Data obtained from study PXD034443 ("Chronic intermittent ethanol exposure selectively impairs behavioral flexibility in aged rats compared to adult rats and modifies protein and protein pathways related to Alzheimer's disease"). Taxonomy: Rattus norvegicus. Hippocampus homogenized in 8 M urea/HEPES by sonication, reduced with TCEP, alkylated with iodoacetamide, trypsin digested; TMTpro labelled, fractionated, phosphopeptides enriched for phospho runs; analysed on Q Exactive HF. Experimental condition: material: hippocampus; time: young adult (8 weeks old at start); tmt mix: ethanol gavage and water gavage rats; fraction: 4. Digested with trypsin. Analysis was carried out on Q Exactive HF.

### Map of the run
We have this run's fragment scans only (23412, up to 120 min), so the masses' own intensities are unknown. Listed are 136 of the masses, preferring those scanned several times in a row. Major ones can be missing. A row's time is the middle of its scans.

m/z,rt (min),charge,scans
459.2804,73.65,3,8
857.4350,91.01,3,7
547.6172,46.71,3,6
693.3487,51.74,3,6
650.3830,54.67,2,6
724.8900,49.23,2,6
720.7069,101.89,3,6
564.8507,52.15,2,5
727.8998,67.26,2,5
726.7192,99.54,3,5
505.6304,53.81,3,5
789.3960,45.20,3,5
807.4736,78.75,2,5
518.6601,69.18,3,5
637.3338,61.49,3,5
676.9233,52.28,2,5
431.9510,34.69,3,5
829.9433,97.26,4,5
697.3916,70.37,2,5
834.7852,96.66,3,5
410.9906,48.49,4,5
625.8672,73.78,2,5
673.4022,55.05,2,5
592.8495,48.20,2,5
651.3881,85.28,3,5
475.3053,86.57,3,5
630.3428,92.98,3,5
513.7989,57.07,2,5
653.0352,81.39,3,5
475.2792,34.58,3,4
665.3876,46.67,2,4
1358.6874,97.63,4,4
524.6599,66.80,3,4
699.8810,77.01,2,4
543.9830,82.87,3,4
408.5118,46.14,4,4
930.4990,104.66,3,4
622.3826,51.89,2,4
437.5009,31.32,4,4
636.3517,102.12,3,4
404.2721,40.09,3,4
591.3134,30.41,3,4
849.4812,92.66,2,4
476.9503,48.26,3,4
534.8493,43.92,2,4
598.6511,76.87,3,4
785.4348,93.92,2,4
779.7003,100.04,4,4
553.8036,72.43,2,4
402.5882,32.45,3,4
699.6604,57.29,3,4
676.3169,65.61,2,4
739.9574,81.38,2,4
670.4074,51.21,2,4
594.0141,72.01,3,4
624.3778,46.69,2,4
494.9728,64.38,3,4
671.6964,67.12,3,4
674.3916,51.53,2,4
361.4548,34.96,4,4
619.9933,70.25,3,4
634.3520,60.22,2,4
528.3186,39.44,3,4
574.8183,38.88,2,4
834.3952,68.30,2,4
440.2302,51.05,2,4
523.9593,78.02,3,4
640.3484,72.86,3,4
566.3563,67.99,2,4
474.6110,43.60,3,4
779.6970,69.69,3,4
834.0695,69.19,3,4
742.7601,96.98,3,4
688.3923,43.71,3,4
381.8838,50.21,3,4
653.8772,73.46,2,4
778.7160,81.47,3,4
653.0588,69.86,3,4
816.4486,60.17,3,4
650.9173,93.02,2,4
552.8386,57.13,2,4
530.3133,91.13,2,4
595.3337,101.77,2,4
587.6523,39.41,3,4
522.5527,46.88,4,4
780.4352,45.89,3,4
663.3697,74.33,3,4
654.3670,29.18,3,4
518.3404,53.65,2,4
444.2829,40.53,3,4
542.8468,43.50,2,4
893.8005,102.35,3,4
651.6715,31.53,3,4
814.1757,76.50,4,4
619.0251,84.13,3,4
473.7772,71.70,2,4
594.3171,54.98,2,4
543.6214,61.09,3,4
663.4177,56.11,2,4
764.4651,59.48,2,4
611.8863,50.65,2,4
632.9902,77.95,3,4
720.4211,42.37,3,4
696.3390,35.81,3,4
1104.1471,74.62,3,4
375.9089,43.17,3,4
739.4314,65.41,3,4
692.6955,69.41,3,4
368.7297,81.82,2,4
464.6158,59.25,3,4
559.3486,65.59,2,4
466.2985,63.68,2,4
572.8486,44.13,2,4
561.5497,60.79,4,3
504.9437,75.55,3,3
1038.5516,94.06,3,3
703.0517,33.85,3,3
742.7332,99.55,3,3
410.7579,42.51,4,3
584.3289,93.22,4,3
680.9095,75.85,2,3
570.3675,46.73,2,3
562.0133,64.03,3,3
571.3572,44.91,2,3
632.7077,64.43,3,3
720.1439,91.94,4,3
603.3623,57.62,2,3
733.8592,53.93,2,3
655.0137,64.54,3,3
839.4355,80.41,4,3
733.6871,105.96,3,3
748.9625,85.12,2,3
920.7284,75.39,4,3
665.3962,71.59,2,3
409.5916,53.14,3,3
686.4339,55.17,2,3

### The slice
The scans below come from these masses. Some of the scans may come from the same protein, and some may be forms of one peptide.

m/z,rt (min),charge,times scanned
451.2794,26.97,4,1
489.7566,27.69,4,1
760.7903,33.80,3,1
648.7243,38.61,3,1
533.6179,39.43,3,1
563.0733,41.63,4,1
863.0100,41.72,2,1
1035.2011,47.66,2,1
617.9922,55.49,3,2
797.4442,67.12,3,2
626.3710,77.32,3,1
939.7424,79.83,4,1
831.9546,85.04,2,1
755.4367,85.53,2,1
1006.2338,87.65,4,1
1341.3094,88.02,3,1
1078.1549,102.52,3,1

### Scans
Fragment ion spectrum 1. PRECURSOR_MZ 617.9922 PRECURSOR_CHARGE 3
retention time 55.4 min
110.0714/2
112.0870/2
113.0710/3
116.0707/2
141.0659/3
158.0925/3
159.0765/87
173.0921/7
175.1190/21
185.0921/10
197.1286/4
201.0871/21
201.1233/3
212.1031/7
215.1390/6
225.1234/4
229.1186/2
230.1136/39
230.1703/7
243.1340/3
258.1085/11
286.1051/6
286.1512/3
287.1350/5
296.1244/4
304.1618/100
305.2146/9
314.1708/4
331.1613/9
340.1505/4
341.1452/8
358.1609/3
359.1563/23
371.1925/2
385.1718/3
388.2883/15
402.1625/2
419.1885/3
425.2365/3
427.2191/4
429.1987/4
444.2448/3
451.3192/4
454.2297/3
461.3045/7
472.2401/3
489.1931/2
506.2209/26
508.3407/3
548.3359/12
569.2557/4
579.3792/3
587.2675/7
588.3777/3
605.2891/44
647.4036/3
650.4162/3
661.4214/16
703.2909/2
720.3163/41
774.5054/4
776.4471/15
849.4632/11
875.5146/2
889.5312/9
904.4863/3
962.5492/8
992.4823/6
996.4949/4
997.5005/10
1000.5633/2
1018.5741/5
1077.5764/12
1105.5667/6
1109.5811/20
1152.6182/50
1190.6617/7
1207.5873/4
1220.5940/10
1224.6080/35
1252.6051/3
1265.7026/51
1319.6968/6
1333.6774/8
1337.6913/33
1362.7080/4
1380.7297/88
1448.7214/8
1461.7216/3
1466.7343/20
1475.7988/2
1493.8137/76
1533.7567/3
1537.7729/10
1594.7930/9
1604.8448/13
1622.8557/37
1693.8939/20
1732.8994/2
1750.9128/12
Peptide call: TGAELDIK(+304.21)DVSDER, 99%
Source protein: Microtubule-associated protein 1B (Map1b, P15205)
Assignments: 112.0870 imm R-NH3 | 141.0659 b2-H2O | 158.0925 y1-NH3 | 159.0765 b2 | 173.0921 AE-CO internal | 175.1190 y1 | 201.0871 AE internal | 201.1233 LD-CO internal | 212.1031 b3-H2O | 215.1390 EL-CO internal | 225.1234 EL-H2O internal | 229.1186 LD internal | 230.1136 b3 | 243.1340 EL internal | 258.1085 GAE internal | 286.1512 y2-H2O | 287.1350 y2-NH3 | 304.1618 y2 | 305.2146 intact tag | 314.1708 AEL internal | 331.1613 a4 | 340.1505 ELD-H2O internal | 341.1452 b4-H2O | 358.1609 ELD internal | 359.1563 b4 | 371.1925 GAEL internal | 402.1625 y3-NH3 | 419.1885 y3 | 429.1987 AELD internal | 444.2448 a5 | 454.2297 b5-H2O | 472.2401 b5 | 489.1931 y4-NH3 | 506.2209 y4 | 548.3359 K(+304.21)D internal | 569.2557 b6-H2O | 587.2675 b6 | 605.2891 y5 | 647.4036 K(+304.21)DV internal | 661.4214 DIK(+304.21) internal | 703.2909 y6-NH3 | 720.3163 y6 | 774.5054 LDIK(+304.21) internal | 776.4471 DIK(+304.21)D internal | 1152.6182 y7 | 1265.7026 y8 | 1362.7080 y9-H2O | 1380.7297 y9 | 1475.7988 y10-H2O | 1493.8137 y10 | 1604.8448 y11-H2O | 1622.8557 y11 | 1693.8939 y12 | 1732.8994 y13-H2O | 1750.9128 y13

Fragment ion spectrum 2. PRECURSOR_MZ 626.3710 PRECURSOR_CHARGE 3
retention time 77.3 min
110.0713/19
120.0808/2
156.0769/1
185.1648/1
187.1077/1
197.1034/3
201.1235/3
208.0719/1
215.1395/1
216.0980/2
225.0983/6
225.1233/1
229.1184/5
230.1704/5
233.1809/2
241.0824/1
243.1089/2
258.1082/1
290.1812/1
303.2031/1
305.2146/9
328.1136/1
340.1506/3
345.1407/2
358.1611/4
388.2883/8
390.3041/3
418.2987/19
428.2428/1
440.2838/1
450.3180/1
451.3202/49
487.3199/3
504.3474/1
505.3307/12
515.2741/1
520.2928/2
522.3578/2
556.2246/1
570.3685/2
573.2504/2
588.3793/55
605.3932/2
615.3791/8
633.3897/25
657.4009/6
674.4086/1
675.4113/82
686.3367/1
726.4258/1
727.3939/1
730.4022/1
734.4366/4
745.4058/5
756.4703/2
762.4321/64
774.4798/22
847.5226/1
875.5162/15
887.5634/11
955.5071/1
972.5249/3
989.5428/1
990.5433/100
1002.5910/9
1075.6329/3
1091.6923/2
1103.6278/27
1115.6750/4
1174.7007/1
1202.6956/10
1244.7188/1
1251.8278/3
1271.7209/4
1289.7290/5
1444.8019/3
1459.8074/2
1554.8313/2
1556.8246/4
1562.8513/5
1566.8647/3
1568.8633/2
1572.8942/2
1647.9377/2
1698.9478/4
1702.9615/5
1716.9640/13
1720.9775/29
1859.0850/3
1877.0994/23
Peptide call: (+304.21)-LSQELDLVSHK(+304.21), 99%
Source protein: Nucleobindin-2 (Nucb2, Q9JI85)
Assignments: 110.0713 imm H | 187.1077 VS internal | 197.1034 SH-CO internal | 201.1235 LD-CO internal | 216.0980 SQ internal | 225.0983 SH internal | 229.1184 LD internal | 258.1082 QE internal | 305.2146 intact tag | 340.1506 ELD-H2O internal | 345.1407 SQE internal | 358.1611 ELD internal | 390.3041 a1 | 418.2987 b1 | 451.3202 y1 | 487.3199 b2-H2O | 505.3307 b2 | 570.3685 y2-H2O | 588.3793 y2 | 605.3932 a3 | 615.3791 b3-H2O | 633.3897 b3 | 657.4009 y3-H2O | 675.4113 y3 | 730.4022 y10 2+ | 734.4366 a4 | 745.4058 b4-NH3 | 756.4703 y4-H2O | 762.4321 b4 | 774.4798 y4 | 847.5226 a5 | 875.5162 b5 | 887.5634 y5 | 972.5249 b6-H2O | 990.5433 b6 | 1002.5910 y6 | 1075.6329 a7 | 1103.6278 b7 | 1115.6750 y7 | 1174.7007 a8 | 1202.6956 b8 | 1244.7188 y8 | 1271.7209 b9-H2O | 1289.7290 b9 | 1459.8074 y10 | 1877.0994 precursor

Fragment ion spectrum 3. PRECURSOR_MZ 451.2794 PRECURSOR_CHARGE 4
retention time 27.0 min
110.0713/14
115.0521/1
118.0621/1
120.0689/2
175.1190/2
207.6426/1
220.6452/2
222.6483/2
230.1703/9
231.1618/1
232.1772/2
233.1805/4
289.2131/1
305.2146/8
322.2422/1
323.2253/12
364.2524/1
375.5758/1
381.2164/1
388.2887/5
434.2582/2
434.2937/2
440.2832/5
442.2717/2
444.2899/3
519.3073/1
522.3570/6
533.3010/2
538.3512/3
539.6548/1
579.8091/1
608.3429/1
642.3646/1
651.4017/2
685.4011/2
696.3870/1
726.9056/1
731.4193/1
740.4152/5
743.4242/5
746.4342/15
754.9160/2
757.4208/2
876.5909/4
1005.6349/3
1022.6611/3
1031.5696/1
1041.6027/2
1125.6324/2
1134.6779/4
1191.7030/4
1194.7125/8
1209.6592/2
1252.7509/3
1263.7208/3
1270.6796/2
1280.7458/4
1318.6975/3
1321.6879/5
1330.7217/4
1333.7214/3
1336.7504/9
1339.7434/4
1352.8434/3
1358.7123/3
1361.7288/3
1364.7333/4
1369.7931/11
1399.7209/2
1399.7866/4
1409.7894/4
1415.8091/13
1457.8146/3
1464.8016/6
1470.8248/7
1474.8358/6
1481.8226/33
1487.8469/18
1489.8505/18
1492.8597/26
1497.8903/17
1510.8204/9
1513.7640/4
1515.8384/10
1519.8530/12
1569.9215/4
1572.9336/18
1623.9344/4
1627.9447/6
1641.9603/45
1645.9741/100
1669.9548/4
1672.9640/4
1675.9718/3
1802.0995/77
Peptide call: (+304.21)-RK(+304.21)EEEAK(+304.21), 90%
Source protein: Nucleobindin-2 (Nucb2, Q9JI85)
Assignments: 231.1618 b1 2+ | 305.2146 intact tag | 434.2937 y1-NH3 | 522.3570 y2 | 651.4017 y3 | 876.5909 b2-NH3 | 1005.6349 b3-NH3 | 1022.6611 b3 | 1134.6779 b4-NH3 | 1252.7509 a5 | 1263.7208 b5-NH3 | 1280.7458 b5 | 1802.0995 precursor

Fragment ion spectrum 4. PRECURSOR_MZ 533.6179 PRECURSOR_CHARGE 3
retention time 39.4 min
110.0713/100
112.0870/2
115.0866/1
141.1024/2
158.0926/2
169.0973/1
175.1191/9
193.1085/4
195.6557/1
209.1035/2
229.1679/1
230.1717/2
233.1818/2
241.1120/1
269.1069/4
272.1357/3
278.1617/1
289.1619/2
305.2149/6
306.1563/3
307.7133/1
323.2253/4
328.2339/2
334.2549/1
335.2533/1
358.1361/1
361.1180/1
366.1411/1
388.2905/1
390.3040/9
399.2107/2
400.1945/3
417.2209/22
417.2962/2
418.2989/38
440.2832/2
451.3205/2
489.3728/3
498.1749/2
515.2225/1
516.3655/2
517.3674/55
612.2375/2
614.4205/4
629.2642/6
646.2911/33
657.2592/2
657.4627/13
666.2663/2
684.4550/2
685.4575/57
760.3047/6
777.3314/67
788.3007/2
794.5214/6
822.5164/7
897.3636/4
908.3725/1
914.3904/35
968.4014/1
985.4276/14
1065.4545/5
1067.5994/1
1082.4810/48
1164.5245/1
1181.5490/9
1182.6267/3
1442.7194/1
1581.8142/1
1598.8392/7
Peptide call: (+304.21)-IVPAHMNDQNR, 99%
Source protein: Mannosyltransferase (Alg9, A0ABK0LJG1)
Assignments: 110.0713 imm H | 112.0870 imm R-NH3 | 141.1024 PA-CO internal | 158.0926 y1-NH3 | 169.0973 PA internal | 175.1191 y1 | 209.1035 AH internal | 241.1120 HM-CO internal | 269.1069 HM internal | 272.1357 y2-NH3 | 289.1619 y2 | 305.2149 intact tag | 306.1563 PAH internal | 358.1361 NDQ internal | 361.1180 MND internal | 390.3040 a1 | 399.2107 y3-H2O | 400.1945 y3-NH3 | 417.2209 y3 | 418.2989 b1 | 489.3728 a2 | 498.1749 HMND internal | 515.2225 y4-NH3 | 517.3674 b2 | 614.4205 b3 | 629.2642 y5-NH3 | 646.2911 y5 | 657.4627 a4 | 666.2663 PAHMND internal | 685.4575 b4 | 760.3047 y6-NH3 | 777.3314 y6 | 794.5214 a5 | 822.5164 b5 | 897.3636 y7-NH3 | 914.3904 y7 | 968.4014 y8-NH3 | 985.4276 y8 | 1065.4545 y9-NH3 | 1067.5994 b7 | 1082.4810 y9 | 1164.5245 y10-NH3 | 1181.5490 y10 | 1182.6267 b8 | 1598.8392 precursor

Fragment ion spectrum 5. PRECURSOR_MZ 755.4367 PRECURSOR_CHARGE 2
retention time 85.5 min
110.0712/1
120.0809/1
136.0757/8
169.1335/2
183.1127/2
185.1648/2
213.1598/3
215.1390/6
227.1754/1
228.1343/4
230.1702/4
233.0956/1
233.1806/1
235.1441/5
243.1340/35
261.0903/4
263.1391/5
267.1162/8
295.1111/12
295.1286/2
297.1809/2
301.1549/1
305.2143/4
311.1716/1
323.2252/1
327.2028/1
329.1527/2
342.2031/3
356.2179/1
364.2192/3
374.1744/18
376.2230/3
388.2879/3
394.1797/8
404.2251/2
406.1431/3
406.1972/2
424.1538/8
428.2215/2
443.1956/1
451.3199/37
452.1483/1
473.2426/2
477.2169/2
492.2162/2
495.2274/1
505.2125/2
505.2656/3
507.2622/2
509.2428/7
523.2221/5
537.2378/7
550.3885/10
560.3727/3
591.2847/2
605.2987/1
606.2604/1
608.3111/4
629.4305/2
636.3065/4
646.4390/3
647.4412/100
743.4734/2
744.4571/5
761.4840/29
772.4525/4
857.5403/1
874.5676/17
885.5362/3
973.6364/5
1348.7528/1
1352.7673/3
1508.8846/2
Peptide call: LEMYVLNPVK(+304.21), 99%
Source protein: Microtubule-associated protein 1B (Map1b, P15205)
Assignments: 136.0757 imm Y | 185.1648 VL-CO internal | 213.1598 VL internal | 215.1390 a2 | 228.1343 LN internal | 233.0956 EM-CO internal | 235.1441 YV-CO internal | 243.1340 b2 | 261.0903 EM internal | 263.1391 YV internal | 267.1162 MY-CO internal | 295.1111 MY internal | 305.2143 intact tag | 311.1716 NPV internal | 327.2028 VLN internal | 374.1744 b3 | 376.2230 YVL internal | 394.1797 MYV internal | 406.1431 EMY-H2O internal | 424.1538 EMY internal | 451.3199 y1 | 507.2622 MYVL internal | 509.2428 a4 | 523.2221 EMYV internal | 537.2378 b4 | 550.3885 y2 | 608.3111 a5 | 629.4305 y3-H2O | 636.3065 b5 | 647.4412 y3 | 743.4734 y4-H2O | 744.4571 y4-NH3 | 761.4840 y4 | 857.5403 y5-NH3 | 874.5676 y5 | 973.6364 y6

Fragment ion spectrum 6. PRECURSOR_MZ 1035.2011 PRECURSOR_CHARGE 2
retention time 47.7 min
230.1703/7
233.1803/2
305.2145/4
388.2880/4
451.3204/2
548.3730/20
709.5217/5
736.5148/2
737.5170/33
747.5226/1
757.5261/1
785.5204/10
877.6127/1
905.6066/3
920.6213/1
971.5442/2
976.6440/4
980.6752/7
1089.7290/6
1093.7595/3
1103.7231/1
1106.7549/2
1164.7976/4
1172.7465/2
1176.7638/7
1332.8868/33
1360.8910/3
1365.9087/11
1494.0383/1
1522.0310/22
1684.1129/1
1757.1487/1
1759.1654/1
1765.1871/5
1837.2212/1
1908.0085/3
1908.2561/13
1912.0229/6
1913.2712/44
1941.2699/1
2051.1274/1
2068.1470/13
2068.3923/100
Peptide call: (+304.21)-K(+304.21)PAALK(+304.21)PK(+304.21), 99%
Source protein: Microtubule-associated protein 1B (Map1b, P15205)
Assignments: 305.2145 intact tag | 451.3204 y1 | 548.3730 y2 | 709.5217 a1 | 737.5170 b1 | 785.5204 PAALK(+304.21) internal | 877.6127 a3 | 905.6066 b3 | 976.6440 b4 | 980.6752 y3 | 1089.7290 b5 | 1093.7595 y4 | 1164.7976 y5 | 1332.8868 y7 | 1494.0383 a6 | 1522.0310 b6

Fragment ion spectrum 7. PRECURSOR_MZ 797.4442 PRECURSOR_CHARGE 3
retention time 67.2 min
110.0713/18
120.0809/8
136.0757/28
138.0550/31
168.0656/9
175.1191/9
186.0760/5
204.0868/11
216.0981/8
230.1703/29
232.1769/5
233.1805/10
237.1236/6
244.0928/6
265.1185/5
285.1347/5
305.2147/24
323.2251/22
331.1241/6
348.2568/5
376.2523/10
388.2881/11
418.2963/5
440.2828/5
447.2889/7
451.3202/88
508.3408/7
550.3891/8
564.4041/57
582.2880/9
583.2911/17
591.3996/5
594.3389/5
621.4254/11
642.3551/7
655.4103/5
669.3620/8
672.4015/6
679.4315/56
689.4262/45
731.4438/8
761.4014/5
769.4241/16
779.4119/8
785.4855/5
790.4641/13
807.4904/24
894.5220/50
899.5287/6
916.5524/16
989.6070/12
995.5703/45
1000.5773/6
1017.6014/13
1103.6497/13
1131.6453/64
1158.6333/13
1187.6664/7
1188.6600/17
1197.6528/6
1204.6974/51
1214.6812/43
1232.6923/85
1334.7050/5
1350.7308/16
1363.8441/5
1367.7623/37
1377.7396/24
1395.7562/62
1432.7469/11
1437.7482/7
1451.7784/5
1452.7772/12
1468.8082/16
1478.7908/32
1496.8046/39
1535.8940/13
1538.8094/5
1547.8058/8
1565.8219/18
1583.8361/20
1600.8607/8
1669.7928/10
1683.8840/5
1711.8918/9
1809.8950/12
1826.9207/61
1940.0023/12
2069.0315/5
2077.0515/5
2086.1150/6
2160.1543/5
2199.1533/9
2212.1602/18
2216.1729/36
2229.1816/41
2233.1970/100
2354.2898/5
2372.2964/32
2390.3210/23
Peptide call: (+304.21)-RLDINTNTYTSQDLK(+304.21), 99%
Source protein: Nucleotide exchange factor SIL1 (Sil1, Q6P6S4)
Assignments: 136.0757 imm Y | 216.0981 NT internal | 237.1236 TY-CO internal | 244.0928 QD internal | 265.1185 TY internal | 305.2147 intact tag | 331.1241 SQD internal | 451.3202 y1 | 564.4041 y2 | 672.4015 b3-NH3 | 679.4315 y3 | 689.4262 b3 | 785.4855 b4-NH3 | 790.4641 y4-NH3 | 807.4904 y4 | 894.5220 y5 | 899.5287 b5-NH3 | 916.5524 b5 | 989.6070 a6 | 995.5703 y6 | 1000.5773 b6-NH3 | 1017.6014 b6 | 1103.6497 a7 | 1131.6453 b7 | 1158.6333 y7 | 1204.6974 a8 | 1214.6812 b8-H2O | 1232.6923 b8 | 1367.7623 a9 | 1377.7396 b9-H2O | 1395.7562 b9 | 1468.8082 a10 | 1478.7908 b10-H2O | 1496.8046 b10 | 1565.8219 b11-H2O | 1583.8361 b11 | 1683.8840 y12-H2O | 1711.8918 b12 | 1809.8950 b13-NH3 | 1826.9207 b13 | 1940.0023 b14 | 2390.3210 precursor

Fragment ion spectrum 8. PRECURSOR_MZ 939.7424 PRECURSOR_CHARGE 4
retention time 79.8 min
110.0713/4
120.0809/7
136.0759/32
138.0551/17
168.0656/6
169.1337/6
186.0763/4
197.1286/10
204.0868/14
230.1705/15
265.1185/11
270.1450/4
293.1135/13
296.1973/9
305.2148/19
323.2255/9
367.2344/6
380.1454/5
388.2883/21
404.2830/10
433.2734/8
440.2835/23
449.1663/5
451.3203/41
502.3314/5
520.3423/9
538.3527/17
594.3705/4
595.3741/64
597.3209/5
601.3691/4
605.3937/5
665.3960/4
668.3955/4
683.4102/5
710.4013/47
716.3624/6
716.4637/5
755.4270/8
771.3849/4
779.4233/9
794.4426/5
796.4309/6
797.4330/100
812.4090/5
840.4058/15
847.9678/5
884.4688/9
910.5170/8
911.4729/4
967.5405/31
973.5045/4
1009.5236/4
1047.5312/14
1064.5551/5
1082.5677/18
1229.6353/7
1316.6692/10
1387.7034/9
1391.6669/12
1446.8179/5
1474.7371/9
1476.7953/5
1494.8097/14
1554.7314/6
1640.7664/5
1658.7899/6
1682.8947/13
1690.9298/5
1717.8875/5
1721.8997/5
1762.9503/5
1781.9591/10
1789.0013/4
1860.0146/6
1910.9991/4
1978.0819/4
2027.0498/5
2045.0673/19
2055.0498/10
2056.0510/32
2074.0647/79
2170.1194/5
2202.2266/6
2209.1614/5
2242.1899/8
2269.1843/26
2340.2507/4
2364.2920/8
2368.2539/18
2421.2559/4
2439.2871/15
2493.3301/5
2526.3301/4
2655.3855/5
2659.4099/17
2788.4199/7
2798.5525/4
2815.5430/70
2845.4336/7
Peptide call: (+304.21)-YESSLYSQEYSK(+304.21)PVVASFN(+0.98)GLSDGSK(+304.21), 99%
Source protein: Microtubule-associated protein 1B (Map1b, P15205)
Assignments: 120.0809 imm F | 136.0759 imm Y | 169.1337 PV-CO internal | 197.1286 PV internal | 265.1185 EY-CO internal | 293.1135 EY internal | 296.1973 PVV internal | 305.2148 intact tag | 367.2344 PVVA internal | 380.1454 EYS internal | 440.2835 a1 | 451.3203 y1 | 520.3423 y2-H2O | 538.3527 y2 | 595.3741 y3 | 597.3209 b2 | 665.3960 YSK(+304.21)-H2O internal | 683.4102 YSK(+304.21) internal | 710.4013 y4 | 716.4637 SK(+304.21)PV internal | 771.3849 b4 | 779.4233 y5-H2O | 797.4330 y5 | 884.4688 b5 | 910.5170 y6 | 967.5405 y7 | 1047.5312 b6 | 1064.5551 y8-H2O | 1082.5677 y8 | 1229.6353 y9 | 1316.6692 y10 | 1387.7034 y11 | 1391.6669 b9 | 1554.7314 b10 | 1682.8947 y14 | 2056.0510 b12-H2O | 2074.0647 b12 | 2202.2266 y16

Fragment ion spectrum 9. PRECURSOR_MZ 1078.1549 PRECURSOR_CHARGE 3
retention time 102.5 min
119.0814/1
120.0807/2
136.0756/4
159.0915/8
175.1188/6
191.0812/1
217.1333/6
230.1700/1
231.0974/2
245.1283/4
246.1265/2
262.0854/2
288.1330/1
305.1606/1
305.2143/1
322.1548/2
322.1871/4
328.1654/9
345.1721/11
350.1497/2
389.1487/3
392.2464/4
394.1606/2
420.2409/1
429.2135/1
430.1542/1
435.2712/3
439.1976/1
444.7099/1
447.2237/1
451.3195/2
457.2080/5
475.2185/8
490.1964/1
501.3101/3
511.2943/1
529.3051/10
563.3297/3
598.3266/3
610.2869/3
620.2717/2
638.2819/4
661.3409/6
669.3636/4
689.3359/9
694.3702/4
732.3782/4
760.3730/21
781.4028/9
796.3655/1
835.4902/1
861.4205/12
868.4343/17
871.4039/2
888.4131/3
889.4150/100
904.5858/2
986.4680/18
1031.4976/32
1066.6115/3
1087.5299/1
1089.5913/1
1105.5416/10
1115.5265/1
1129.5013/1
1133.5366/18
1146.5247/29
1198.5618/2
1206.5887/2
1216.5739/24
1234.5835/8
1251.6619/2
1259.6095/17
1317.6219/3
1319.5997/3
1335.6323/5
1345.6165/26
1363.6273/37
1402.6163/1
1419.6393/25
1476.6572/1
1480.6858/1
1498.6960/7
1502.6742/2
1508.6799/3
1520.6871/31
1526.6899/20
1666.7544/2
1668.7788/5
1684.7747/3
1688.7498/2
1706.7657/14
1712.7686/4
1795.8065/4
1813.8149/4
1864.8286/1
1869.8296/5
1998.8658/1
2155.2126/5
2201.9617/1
Peptide call: (+304.21)-SHC(+57.02)AEPFTEYWTC(+57.02)LDYSSMQLFR, 99%
Source protein: NADH dehydrogenase [ubiquinone] 1 alpha subcomplex subunit 8 (Ndufa8, F7EXQ7)
Assignments: 120.0807 imm F | 136.0756 imm Y | 159.0915 imm W | 175.1188 y1 | 217.1333 PF-CO internal | 231.0974 TE internal | 245.1283 PF internal | 262.0854 TC(+57.02) internal | 288.1330 WT internal | 305.1606 y2-NH3 | 305.2143 intact tag | 322.1548 YW-CO internal | 322.1871 y2 | 345.1721 b3 2+ | 350.1497 YW internal | 389.1487 C(+57.02)LD internal | 392.2464 b1 | 394.1606 TEY internal | 435.2712 y3 | 475.2185 EPFT internal | 490.1964 TC(+57.02)LD internal | 501.3101 a2 | 511.2943 b2-H2O | 529.3051 b2 | 563.3297 y4 | 638.2819 PFTEY internal | 661.3409 a3 | 689.3359 b3 | 694.3702 y5 | 732.3782 a4 | 760.3730 b4 | 781.4028 y6 | 861.4205 a5 | 868.4343 y7 | 871.4039 b5-H2O | 889.4150 b5 | 986.4680 b6 | 1031.4976 y8 | 1105.5416 a7 | 1115.5265 b7-H2O | 1129.5013 y9-NH3 | 1133.5366 b7 | 1146.5247 y9 | 1206.5887 a8 | 1216.5739 b8-H2O | 1234.5835 b8 | 1259.6095 y10 | 1335.6323 a9 | 1345.6165 b9-H2O | 1363.6273 b9 | 1402.6163 y11-NH3 | 1419.6393 y11 | 1498.6960 a10 | 1502.6742 y12-H2O | 1508.6799 b10-H2O | 1520.6871 y12 | 1526.6899 b10 | 1684.7747 a11 | 1688.7498 y13-H2O | 1706.7657 y13 | 1712.7686 b11 | 1795.8065 b12-H2O | 1813.8149 b12 | 1869.8296 y14 | 1998.8658 y15 | 2201.9617 b15

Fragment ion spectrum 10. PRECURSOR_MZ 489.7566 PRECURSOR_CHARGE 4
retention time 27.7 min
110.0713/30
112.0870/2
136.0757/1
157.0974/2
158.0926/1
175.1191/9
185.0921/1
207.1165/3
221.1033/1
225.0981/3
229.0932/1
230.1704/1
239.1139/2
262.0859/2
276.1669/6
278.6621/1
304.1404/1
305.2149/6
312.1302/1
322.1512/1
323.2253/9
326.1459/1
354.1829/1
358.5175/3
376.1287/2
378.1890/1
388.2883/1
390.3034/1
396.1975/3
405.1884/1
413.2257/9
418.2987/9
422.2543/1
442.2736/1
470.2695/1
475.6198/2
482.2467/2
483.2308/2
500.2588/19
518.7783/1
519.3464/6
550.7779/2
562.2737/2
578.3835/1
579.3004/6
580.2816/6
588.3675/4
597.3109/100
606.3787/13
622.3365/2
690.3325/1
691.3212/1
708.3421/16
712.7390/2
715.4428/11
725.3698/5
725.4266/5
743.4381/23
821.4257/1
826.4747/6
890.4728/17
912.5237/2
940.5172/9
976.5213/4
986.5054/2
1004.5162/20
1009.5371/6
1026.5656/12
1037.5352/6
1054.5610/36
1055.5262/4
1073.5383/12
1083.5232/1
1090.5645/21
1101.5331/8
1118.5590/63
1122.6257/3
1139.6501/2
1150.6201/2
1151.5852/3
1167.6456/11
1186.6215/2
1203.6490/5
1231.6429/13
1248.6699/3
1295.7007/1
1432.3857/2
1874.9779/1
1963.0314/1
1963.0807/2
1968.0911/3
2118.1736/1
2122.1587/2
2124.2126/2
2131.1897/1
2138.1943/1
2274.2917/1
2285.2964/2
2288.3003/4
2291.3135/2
Peptide call: (+304.21)-LTSHM(+15.99)NNLQPSHTR, 99%
Source protein: NADH-ubiquinone oxidoreductase chain 4 (Mt-nd4, P05508)
Assignments: 110.0713 imm H | 112.0870 imm R-NH3 | 157.0974 PS-CO internal | 158.0926 y1-NH3 | 175.1191 y1 | 185.0921 PS internal | 207.1165 y3 2+ | 221.1033 HT-H2O internal | 225.0981 SH internal | 229.0932 NN internal | 239.1139 HT internal | 262.0859 M(+15.99)N internal | 276.1669 y2 | 304.1404 PSH-H2O internal | 305.2149 intact tag | 322.1512 PSH internal | 326.1459 TSH internal | 354.1829 y6-H2O 2+ | 376.1287 M(+15.99)NN internal | 390.3034 a1 | 396.1975 y3-NH3 | 413.2257 y3 | 418.2987 b1 | 482.2467 y4-H2O | 483.2308 y4-NH3 | 500.2588 y4 | 519.3464 b2 | 550.7779 b7-H2O 2+ | 578.3835 a3 | 579.3004 y5-H2O | 580.2816 y5-NH3 | 588.3675 b3-H2O | 597.3109 y5 | 606.3787 b3 | 708.3421 y6-NH3 | 715.4428 a4 | 725.3698 y6 | 725.4266 b4-H2O | 743.4381 b4 | 821.4257 y7-NH3 | 826.4747 b5-CH4SO | 890.4728 b5 | 940.5172 b6-CH4SO | 976.5213 a6 | 986.5054 b6-H2O | 1004.5162 b6 | 1054.5610 b7-CH4SO | 1090.5645 a7 | 1101.5331 b7-NH3 | 1118.5590 b7 | 1167.6456 b8-CH4SO | 1203.6490 a8 | 1231.6429 b8 | 1295.7007 b9-CH4SO

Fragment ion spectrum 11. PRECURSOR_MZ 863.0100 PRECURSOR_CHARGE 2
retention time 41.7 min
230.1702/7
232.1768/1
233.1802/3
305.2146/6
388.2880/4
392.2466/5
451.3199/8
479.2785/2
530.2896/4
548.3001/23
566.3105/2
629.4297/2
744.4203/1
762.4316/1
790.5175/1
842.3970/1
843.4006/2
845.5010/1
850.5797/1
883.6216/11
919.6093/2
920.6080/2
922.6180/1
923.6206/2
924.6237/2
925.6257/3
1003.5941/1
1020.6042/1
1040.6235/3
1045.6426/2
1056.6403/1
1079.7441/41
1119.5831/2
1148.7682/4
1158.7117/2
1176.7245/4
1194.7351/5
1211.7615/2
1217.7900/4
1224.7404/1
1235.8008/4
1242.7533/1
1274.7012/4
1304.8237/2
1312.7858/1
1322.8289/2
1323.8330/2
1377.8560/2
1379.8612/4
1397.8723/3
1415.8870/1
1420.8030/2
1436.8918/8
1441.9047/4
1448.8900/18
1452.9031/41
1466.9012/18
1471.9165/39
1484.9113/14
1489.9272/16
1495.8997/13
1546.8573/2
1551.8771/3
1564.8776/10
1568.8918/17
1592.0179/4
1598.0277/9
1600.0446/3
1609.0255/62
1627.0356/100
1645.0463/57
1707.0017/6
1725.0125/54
Peptide call: (+304.21)-SSS(+79.97)PVK(+304.21)K(+304.21), 98%
Source protein: Microtubule-associated protein 1B (Map1b, P15205) (or a close relative)
Assignments: 305.2146 intact tag | 392.2466 b1 | 451.3199 y1 | 479.2785 b2 | 548.3001 b3-H3PO4 | 744.4203 b5-H3PO4 | 842.3970 b5 | 883.6216 y2 | 1079.7441 y4 | 1148.7682 y5-H3PO4 | 1176.7245 b6-H3PO4 | 1235.8008 y6-H3PO4 | 1274.7012 b6 | 1725.0125 precursor

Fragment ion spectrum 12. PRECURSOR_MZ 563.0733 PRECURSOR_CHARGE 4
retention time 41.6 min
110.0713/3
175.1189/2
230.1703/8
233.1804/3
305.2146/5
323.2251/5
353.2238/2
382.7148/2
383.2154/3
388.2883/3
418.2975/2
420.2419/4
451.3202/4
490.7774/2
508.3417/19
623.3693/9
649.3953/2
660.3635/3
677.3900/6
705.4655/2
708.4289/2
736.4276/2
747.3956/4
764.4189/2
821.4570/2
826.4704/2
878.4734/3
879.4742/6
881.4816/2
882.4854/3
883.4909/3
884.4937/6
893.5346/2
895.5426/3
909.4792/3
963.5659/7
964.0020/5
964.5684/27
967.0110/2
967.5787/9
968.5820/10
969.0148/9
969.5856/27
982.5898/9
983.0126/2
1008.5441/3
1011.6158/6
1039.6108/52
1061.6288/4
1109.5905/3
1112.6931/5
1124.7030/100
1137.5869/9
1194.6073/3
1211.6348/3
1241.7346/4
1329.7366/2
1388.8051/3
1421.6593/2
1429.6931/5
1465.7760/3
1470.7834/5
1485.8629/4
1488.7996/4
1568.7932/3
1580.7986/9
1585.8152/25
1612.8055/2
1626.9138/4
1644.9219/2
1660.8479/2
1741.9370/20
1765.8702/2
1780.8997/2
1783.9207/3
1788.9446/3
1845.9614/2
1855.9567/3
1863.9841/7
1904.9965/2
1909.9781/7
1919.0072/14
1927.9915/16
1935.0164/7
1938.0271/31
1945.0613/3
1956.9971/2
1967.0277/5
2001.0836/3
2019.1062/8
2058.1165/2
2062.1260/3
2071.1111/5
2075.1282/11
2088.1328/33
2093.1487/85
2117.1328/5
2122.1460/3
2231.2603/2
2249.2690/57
Peptide call: (+304.21)-RSESPFEGK(+304.21)N(+0.98)GK(+304.21), 90%
Source protein: Microtubule-associated protein 1B (Map1b, P15205)
Assignments: 305.2146 intact tag | 382.7148 b4 2+ | 451.3202 y1 | 508.3417 y2 | 623.3693 y3 | 649.3953 a3 | 660.3635 b3-NH3 | 677.3900 b3 | 736.4276 a4 | 747.3956 b4-NH3 | 764.4189 b4 | 1008.5441 b6 | 1109.5905 a7 | 1112.6931 y5 | 1137.5869 b7 | 1194.6073 b8 | 1241.7346 y6 | 1388.8051 y7 | 1485.8629 y8 | 1626.9138 b9 | 1741.9370 b10 | 2249.2690 precursor

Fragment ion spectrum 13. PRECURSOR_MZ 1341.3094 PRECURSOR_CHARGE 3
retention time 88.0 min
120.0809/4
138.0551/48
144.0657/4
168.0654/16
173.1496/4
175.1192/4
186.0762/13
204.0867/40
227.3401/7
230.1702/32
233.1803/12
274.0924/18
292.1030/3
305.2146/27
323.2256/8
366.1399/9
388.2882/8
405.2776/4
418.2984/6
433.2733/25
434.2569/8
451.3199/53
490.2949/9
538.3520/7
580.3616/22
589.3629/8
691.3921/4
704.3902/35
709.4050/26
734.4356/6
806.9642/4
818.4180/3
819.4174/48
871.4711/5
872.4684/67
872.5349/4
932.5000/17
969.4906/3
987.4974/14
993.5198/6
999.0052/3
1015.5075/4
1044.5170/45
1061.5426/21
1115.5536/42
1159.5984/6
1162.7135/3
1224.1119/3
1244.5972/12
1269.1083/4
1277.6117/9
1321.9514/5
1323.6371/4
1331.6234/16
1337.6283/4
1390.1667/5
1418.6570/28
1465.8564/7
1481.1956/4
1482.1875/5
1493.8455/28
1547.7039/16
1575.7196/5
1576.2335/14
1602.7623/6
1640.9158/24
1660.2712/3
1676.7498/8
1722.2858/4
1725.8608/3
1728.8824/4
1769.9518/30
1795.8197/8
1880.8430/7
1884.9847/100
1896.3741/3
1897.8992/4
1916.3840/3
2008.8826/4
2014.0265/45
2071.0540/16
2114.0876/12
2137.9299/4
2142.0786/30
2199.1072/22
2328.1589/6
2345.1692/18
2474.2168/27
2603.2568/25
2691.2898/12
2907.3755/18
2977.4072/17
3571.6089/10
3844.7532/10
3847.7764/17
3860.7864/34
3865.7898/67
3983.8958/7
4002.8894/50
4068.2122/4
Peptide call: (+304.21)-QGVDDIEK(+304.21)FEDEGAGFEESSEAGDYEEK(+304.21), 99%
Source protein: Microtubule-associated protein 1B (Map1b, P15205)
Assignments: 120.0809 imm F | 305.2146 intact tag | 405.2776 a1 | 433.2733 b1 | 451.3199 y1 | 490.2949 b2 | 580.3616 y2 | 589.3629 b3 | 691.3921 y3-H2O | 704.3902 b4 | 709.4050 y3 | 819.4174 b5 | 872.4684 y4 | 932.5000 b6 | 969.4906 y5-H2O | 987.4974 y5 | 999.0052 b12-NH3 2+ | 1044.5170 y6 | 1061.5426 b7 | 1115.5536 y7 | 1244.5972 y8 | 1331.6234 y9 | 1337.6283 b19-NH3 2+ | 1418.6570 y10 | 1465.8564 a8 | 1481.1956 y21 2+ | 1493.8455 b8 | 1547.7039 y11 | 1575.7196 b24 2+ | 1576.2335 b24 2+ M+1 | 1640.9158 b9 | 1676.7498 y12 | 1769.9518 b10 | 1880.8430 y14 | 1884.9847 b11 | 2008.8826 y16 | 2014.0265 b12 | 2071.0540 b13 | 2114.0876 a14 | 2137.9299 y17 | 2142.0786 b14 | 2199.1072 b15 | 2328.1589 b16-H2O | 2691.2898 b19 | 2907.3755 b21 | 3571.6089 b27

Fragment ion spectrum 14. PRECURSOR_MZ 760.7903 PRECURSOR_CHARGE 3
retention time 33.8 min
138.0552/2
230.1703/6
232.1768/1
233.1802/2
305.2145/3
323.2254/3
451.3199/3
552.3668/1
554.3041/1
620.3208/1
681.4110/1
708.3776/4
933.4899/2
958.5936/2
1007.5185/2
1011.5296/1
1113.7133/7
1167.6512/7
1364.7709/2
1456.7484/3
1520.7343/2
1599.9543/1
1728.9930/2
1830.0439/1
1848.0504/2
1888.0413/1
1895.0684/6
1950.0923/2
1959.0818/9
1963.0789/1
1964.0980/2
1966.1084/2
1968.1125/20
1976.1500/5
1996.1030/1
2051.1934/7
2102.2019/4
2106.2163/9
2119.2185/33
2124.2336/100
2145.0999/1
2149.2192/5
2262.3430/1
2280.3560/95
Peptide call: (+304.21)-GEEK(+304.21)DK(+304.21)ETK(+304.21), 90%
Source protein: Microtubule-associated protein 1B (Map1b, P15205)
Assignments: 305.2145 intact tag | 451.3199 y1 | 552.3668 y2 | 620.3208 b3 | 681.4110 y3 | 1113.7133 y4 | 1167.6512 b5 | 1599.9543 b6 | 1728.9930 b7 | 1830.0439 b8 | 2280.3560 precursor

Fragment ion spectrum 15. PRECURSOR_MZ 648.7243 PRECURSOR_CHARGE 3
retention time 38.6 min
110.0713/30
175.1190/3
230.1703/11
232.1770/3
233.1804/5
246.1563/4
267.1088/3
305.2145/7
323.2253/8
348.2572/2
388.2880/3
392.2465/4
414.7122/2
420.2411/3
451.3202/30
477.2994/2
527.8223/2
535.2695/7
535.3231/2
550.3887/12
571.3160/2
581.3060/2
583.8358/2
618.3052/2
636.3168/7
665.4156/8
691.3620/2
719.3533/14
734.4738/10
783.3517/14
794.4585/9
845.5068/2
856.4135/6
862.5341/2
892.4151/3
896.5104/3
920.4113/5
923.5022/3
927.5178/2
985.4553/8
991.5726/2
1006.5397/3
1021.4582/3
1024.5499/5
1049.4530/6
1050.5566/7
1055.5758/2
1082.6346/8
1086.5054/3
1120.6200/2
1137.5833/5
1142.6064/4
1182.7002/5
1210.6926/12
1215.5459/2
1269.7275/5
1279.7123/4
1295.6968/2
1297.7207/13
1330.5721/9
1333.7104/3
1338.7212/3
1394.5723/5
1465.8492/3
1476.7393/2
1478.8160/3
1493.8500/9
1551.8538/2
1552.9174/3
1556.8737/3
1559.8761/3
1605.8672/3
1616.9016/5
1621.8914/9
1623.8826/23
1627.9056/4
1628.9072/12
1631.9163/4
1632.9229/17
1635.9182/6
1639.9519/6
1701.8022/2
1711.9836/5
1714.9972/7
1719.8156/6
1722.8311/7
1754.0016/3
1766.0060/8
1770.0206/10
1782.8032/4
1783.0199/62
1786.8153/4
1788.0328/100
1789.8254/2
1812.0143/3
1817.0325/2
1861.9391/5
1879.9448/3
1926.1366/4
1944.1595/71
Peptide call: (+304.21)-SK(+304.21)EEQSPVK(+304.21), 90%
Source protein: Microtubule-associated protein 1B (Map1b, P15205)
Assignments: 305.2145 intact tag | 392.2465 b1 | 451.3202 y1 | 477.2994 b3 2+ | 550.3887 y2 | 734.4738 y4 | 845.5068 y5-NH3 | 862.5341 y5 | 991.5726 y6 | 1082.6346 b4 | 1120.6200 y7 | 1182.7002 a5 | 1210.6926 b5 | 1269.7275 a6 | 1279.7123 b6-H2O | 1297.7207 b6 | 1465.8492 a8 | 1493.8500 b8 | 1552.9174 y8 | 1944.1595 precursor

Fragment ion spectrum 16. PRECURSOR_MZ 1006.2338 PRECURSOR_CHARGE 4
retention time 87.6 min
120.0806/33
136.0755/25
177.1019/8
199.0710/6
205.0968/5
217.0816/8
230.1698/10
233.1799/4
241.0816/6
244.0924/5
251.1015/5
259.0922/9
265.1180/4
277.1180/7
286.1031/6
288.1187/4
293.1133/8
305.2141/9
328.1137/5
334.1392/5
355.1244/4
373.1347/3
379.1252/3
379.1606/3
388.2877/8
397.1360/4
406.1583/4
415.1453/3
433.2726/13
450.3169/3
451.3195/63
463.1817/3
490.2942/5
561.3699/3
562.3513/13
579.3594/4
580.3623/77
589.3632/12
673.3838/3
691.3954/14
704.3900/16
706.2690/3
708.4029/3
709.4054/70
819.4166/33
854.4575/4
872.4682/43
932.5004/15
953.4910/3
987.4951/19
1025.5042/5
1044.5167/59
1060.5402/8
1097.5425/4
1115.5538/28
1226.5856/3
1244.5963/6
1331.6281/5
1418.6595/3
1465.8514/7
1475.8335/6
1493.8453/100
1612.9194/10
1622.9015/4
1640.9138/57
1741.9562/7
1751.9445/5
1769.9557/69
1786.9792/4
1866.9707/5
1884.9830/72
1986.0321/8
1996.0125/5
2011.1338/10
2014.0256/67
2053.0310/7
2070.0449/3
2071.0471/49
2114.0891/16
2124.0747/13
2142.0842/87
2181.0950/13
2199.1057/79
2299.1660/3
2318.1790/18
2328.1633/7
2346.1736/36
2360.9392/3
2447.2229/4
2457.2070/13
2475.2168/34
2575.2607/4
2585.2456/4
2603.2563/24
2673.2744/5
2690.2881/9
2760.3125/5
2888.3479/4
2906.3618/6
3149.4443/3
The same neutral mass as scan 13, at another charge and at about the same time. Recurring here: scan 13's y3, y4, y5, y6, y7, y8, y9 and y10.
Peptide call: (+304.21)-QGVDDIEK(+304.21)FEDEGAGFEESSEAGDYEEK(+304.21), 99%
Source protein: Microtubule-associated protein 1B (Map1b, P15205)
Assignments: 120.0806 imm F | 136.0755 imm Y | 177.1019 GF-CO internal | 199.0710 ES-H2O internal | 205.0968 GF internal | 217.0816 ES internal | 241.0816 EE-H2O internal | 244.0924 AGD internal | 259.0922 EE internal | 265.1180 YE-CO internal | 277.1180 FE internal | 288.1187 SEA internal | 293.1133 YE internal | 305.2141 intact tag | 334.1392 GFE internal | 373.1347 DEGA internal | 406.1583 FEE internal | 433.2726 b1 | 451.3195 y1 | 463.1817 GFEE internal | 490.2942 b2 | 561.3699 a3 | 562.3513 y2-H2O | 580.3623 y2 | 589.3632 b3 | 691.3954 y3-H2O | 704.3900 b4 | 709.4054 y3 | 819.4166 b5 | 854.4575 y4-H2O | 872.4682 y4 | 932.5004 b6 | 987.4951 y5 | 1044.5167 y6 | 1097.5425 y7-H2O | 1115.5538 y7 | 1226.5856 y8-H2O | 1244.5963 y8 | 1331.6281 y9 | 1418.6595 y10 | 1465.8514 a8 | 1475.8335 b8-H2O | 1493.8453 b8 | 1612.9194 a9 | 1622.9015 b9-H2O | 1640.9138 b9 | 1741.9562 a10 | 1751.9445 b10-H2O | 1769.9557 b10 | 1866.9707 b11-H2O | 1884.9830 b11 | 1986.0321 a12 | 1996.0125 b12-H2O | 2014.0256 b12 | 2053.0310 b13-H2O | 2071.0471 b13 | 2114.0891 a14 | 2124.0747 b14-H2O | 2142.0842 b14 | 2181.0950 b15-H2O | 2199.1057 b15 | 2318.1790 a16 | 2328.1633 b16-H2O | 2346.1736 b16 | 2447.2229 a17 | 2457.2070 b17-H2O | 2475.2168 b17 | 2673.2744 b19-H2O | 2760.3125 b20-H2O

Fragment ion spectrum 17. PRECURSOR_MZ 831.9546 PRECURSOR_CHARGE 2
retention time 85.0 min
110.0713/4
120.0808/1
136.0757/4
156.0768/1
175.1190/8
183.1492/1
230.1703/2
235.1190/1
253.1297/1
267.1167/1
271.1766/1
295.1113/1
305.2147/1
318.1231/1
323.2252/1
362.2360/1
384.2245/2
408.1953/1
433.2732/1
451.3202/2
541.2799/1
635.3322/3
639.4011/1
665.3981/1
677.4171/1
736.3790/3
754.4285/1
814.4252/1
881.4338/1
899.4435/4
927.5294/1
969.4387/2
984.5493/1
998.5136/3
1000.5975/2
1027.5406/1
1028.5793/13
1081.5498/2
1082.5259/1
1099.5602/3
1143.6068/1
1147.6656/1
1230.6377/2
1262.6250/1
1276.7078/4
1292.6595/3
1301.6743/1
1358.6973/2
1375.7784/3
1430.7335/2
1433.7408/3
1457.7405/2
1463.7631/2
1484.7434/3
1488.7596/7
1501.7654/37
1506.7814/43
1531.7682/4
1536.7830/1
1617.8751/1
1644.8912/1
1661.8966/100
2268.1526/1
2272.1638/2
Peptide call: (+304.21)-GASDTYVTYLIR, 99%
Source protein: protein-tyrosine-phosphatase (Ptprj, A0A0G2JXZ9)
Assignments: 136.0757 imm Y | 175.1190 y1 | 271.1766 y2-NH3 | 305.2147 intact tag | 362.2360 b1 | 433.2732 b2 | 635.3322 b4 | 665.3981 y5 | 736.3790 b5 | 881.4338 b6-H2O | 899.4435 b6 | 927.5294 y7 | 998.5136 b7 | 1028.5793 y8 | 1081.5498 b8-H2O | 1099.5602 b8 | 1143.6068 y9 | 1230.6377 y10 | 1262.6250 b9 | 1301.6743 y11

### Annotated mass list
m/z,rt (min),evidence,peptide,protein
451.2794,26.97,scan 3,(+304.21)-RK(+304.21)EEEAK(+304.21),Nucb2
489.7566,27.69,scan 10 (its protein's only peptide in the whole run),(+304.21)-LTSHM(+15.99)NNLQPSHTR,Mt-nd4 (rests on one peptide)
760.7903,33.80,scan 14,(+304.21)-GEEK(+304.21)DK(+304.21)ETK(+304.21),Map1b
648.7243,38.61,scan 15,(+304.21)-SK(+304.21)EEQSPVK(+304.21),Map1b
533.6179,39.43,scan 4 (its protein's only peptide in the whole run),(+304.21)-IVPAHMNDQNR,Alg9 (rests on one peptide)
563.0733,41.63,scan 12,(+304.21)-RSESPFEGK(+304.21)N(+0.98)GK(+304.21),Map1b
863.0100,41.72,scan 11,(+304.21)-SSS(+79.97)PVK(+304.21)K(+304.21),Map1b (or a close relative)
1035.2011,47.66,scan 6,(+304.21)-K(+304.21)PAALK(+304.21)PK(+304.21),Map1b
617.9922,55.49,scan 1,TGAELDIK(+304.21)DVSDER,Map1b
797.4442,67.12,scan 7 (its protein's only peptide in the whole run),(+304.21)-RLDINTNTYTSQDLK(+304.21),Sil1 (rests on one peptide)
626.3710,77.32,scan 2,(+304.21)-LSQELDLVSHK(+304.21),Nucb2
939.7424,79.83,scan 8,(+304.21)-YESSLYSQEYSK(+304.21)PVVASFN(+0.98)GLSDGSK(+304.21),Map1b
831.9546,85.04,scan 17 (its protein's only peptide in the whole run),(+304.21)-GASDTYVTYLIR,Ptprj (rests on one peptide)
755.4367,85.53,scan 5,LEMYVLNPVK(+304.21),Map1b
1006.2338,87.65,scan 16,(+304.21)-QGVDDIEK(+304.21)FEDEGAGFEESSEAGDYEEK(+304.21),Map1b
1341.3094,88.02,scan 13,(+304.21)-QGVDDIEK(+304.21)FEDEGAGFEESSEAGDYEEK(+304.21),Map1b
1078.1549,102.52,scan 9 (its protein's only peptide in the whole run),(+304.21)-SHC(+57.02)AEPFTEYWTC(+57.02)LDYSSMQLFR,Ndufa8 (rests on one peptide)

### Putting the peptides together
- Scans 1, 5, 6, 8, 11, 12, 13, 14, 15 and 16: 9 peptides of Microtubule-associated protein 1B (Map1b, P15205). These scans cover residues 420-429, 609-617, 748-755, 911-938, 1159-1184, 1229-1242, 1417-1428, 2247-2253 and 2306-2314 of its 2461 residues. 1 of the peptides could also come from a close relative.
- Scans 2 and 3: 2 peptides of Nucleobindin-2 (Nucb2, Q9JI85). These scans cover residues 88-98 and 200-206 of its 420 residues.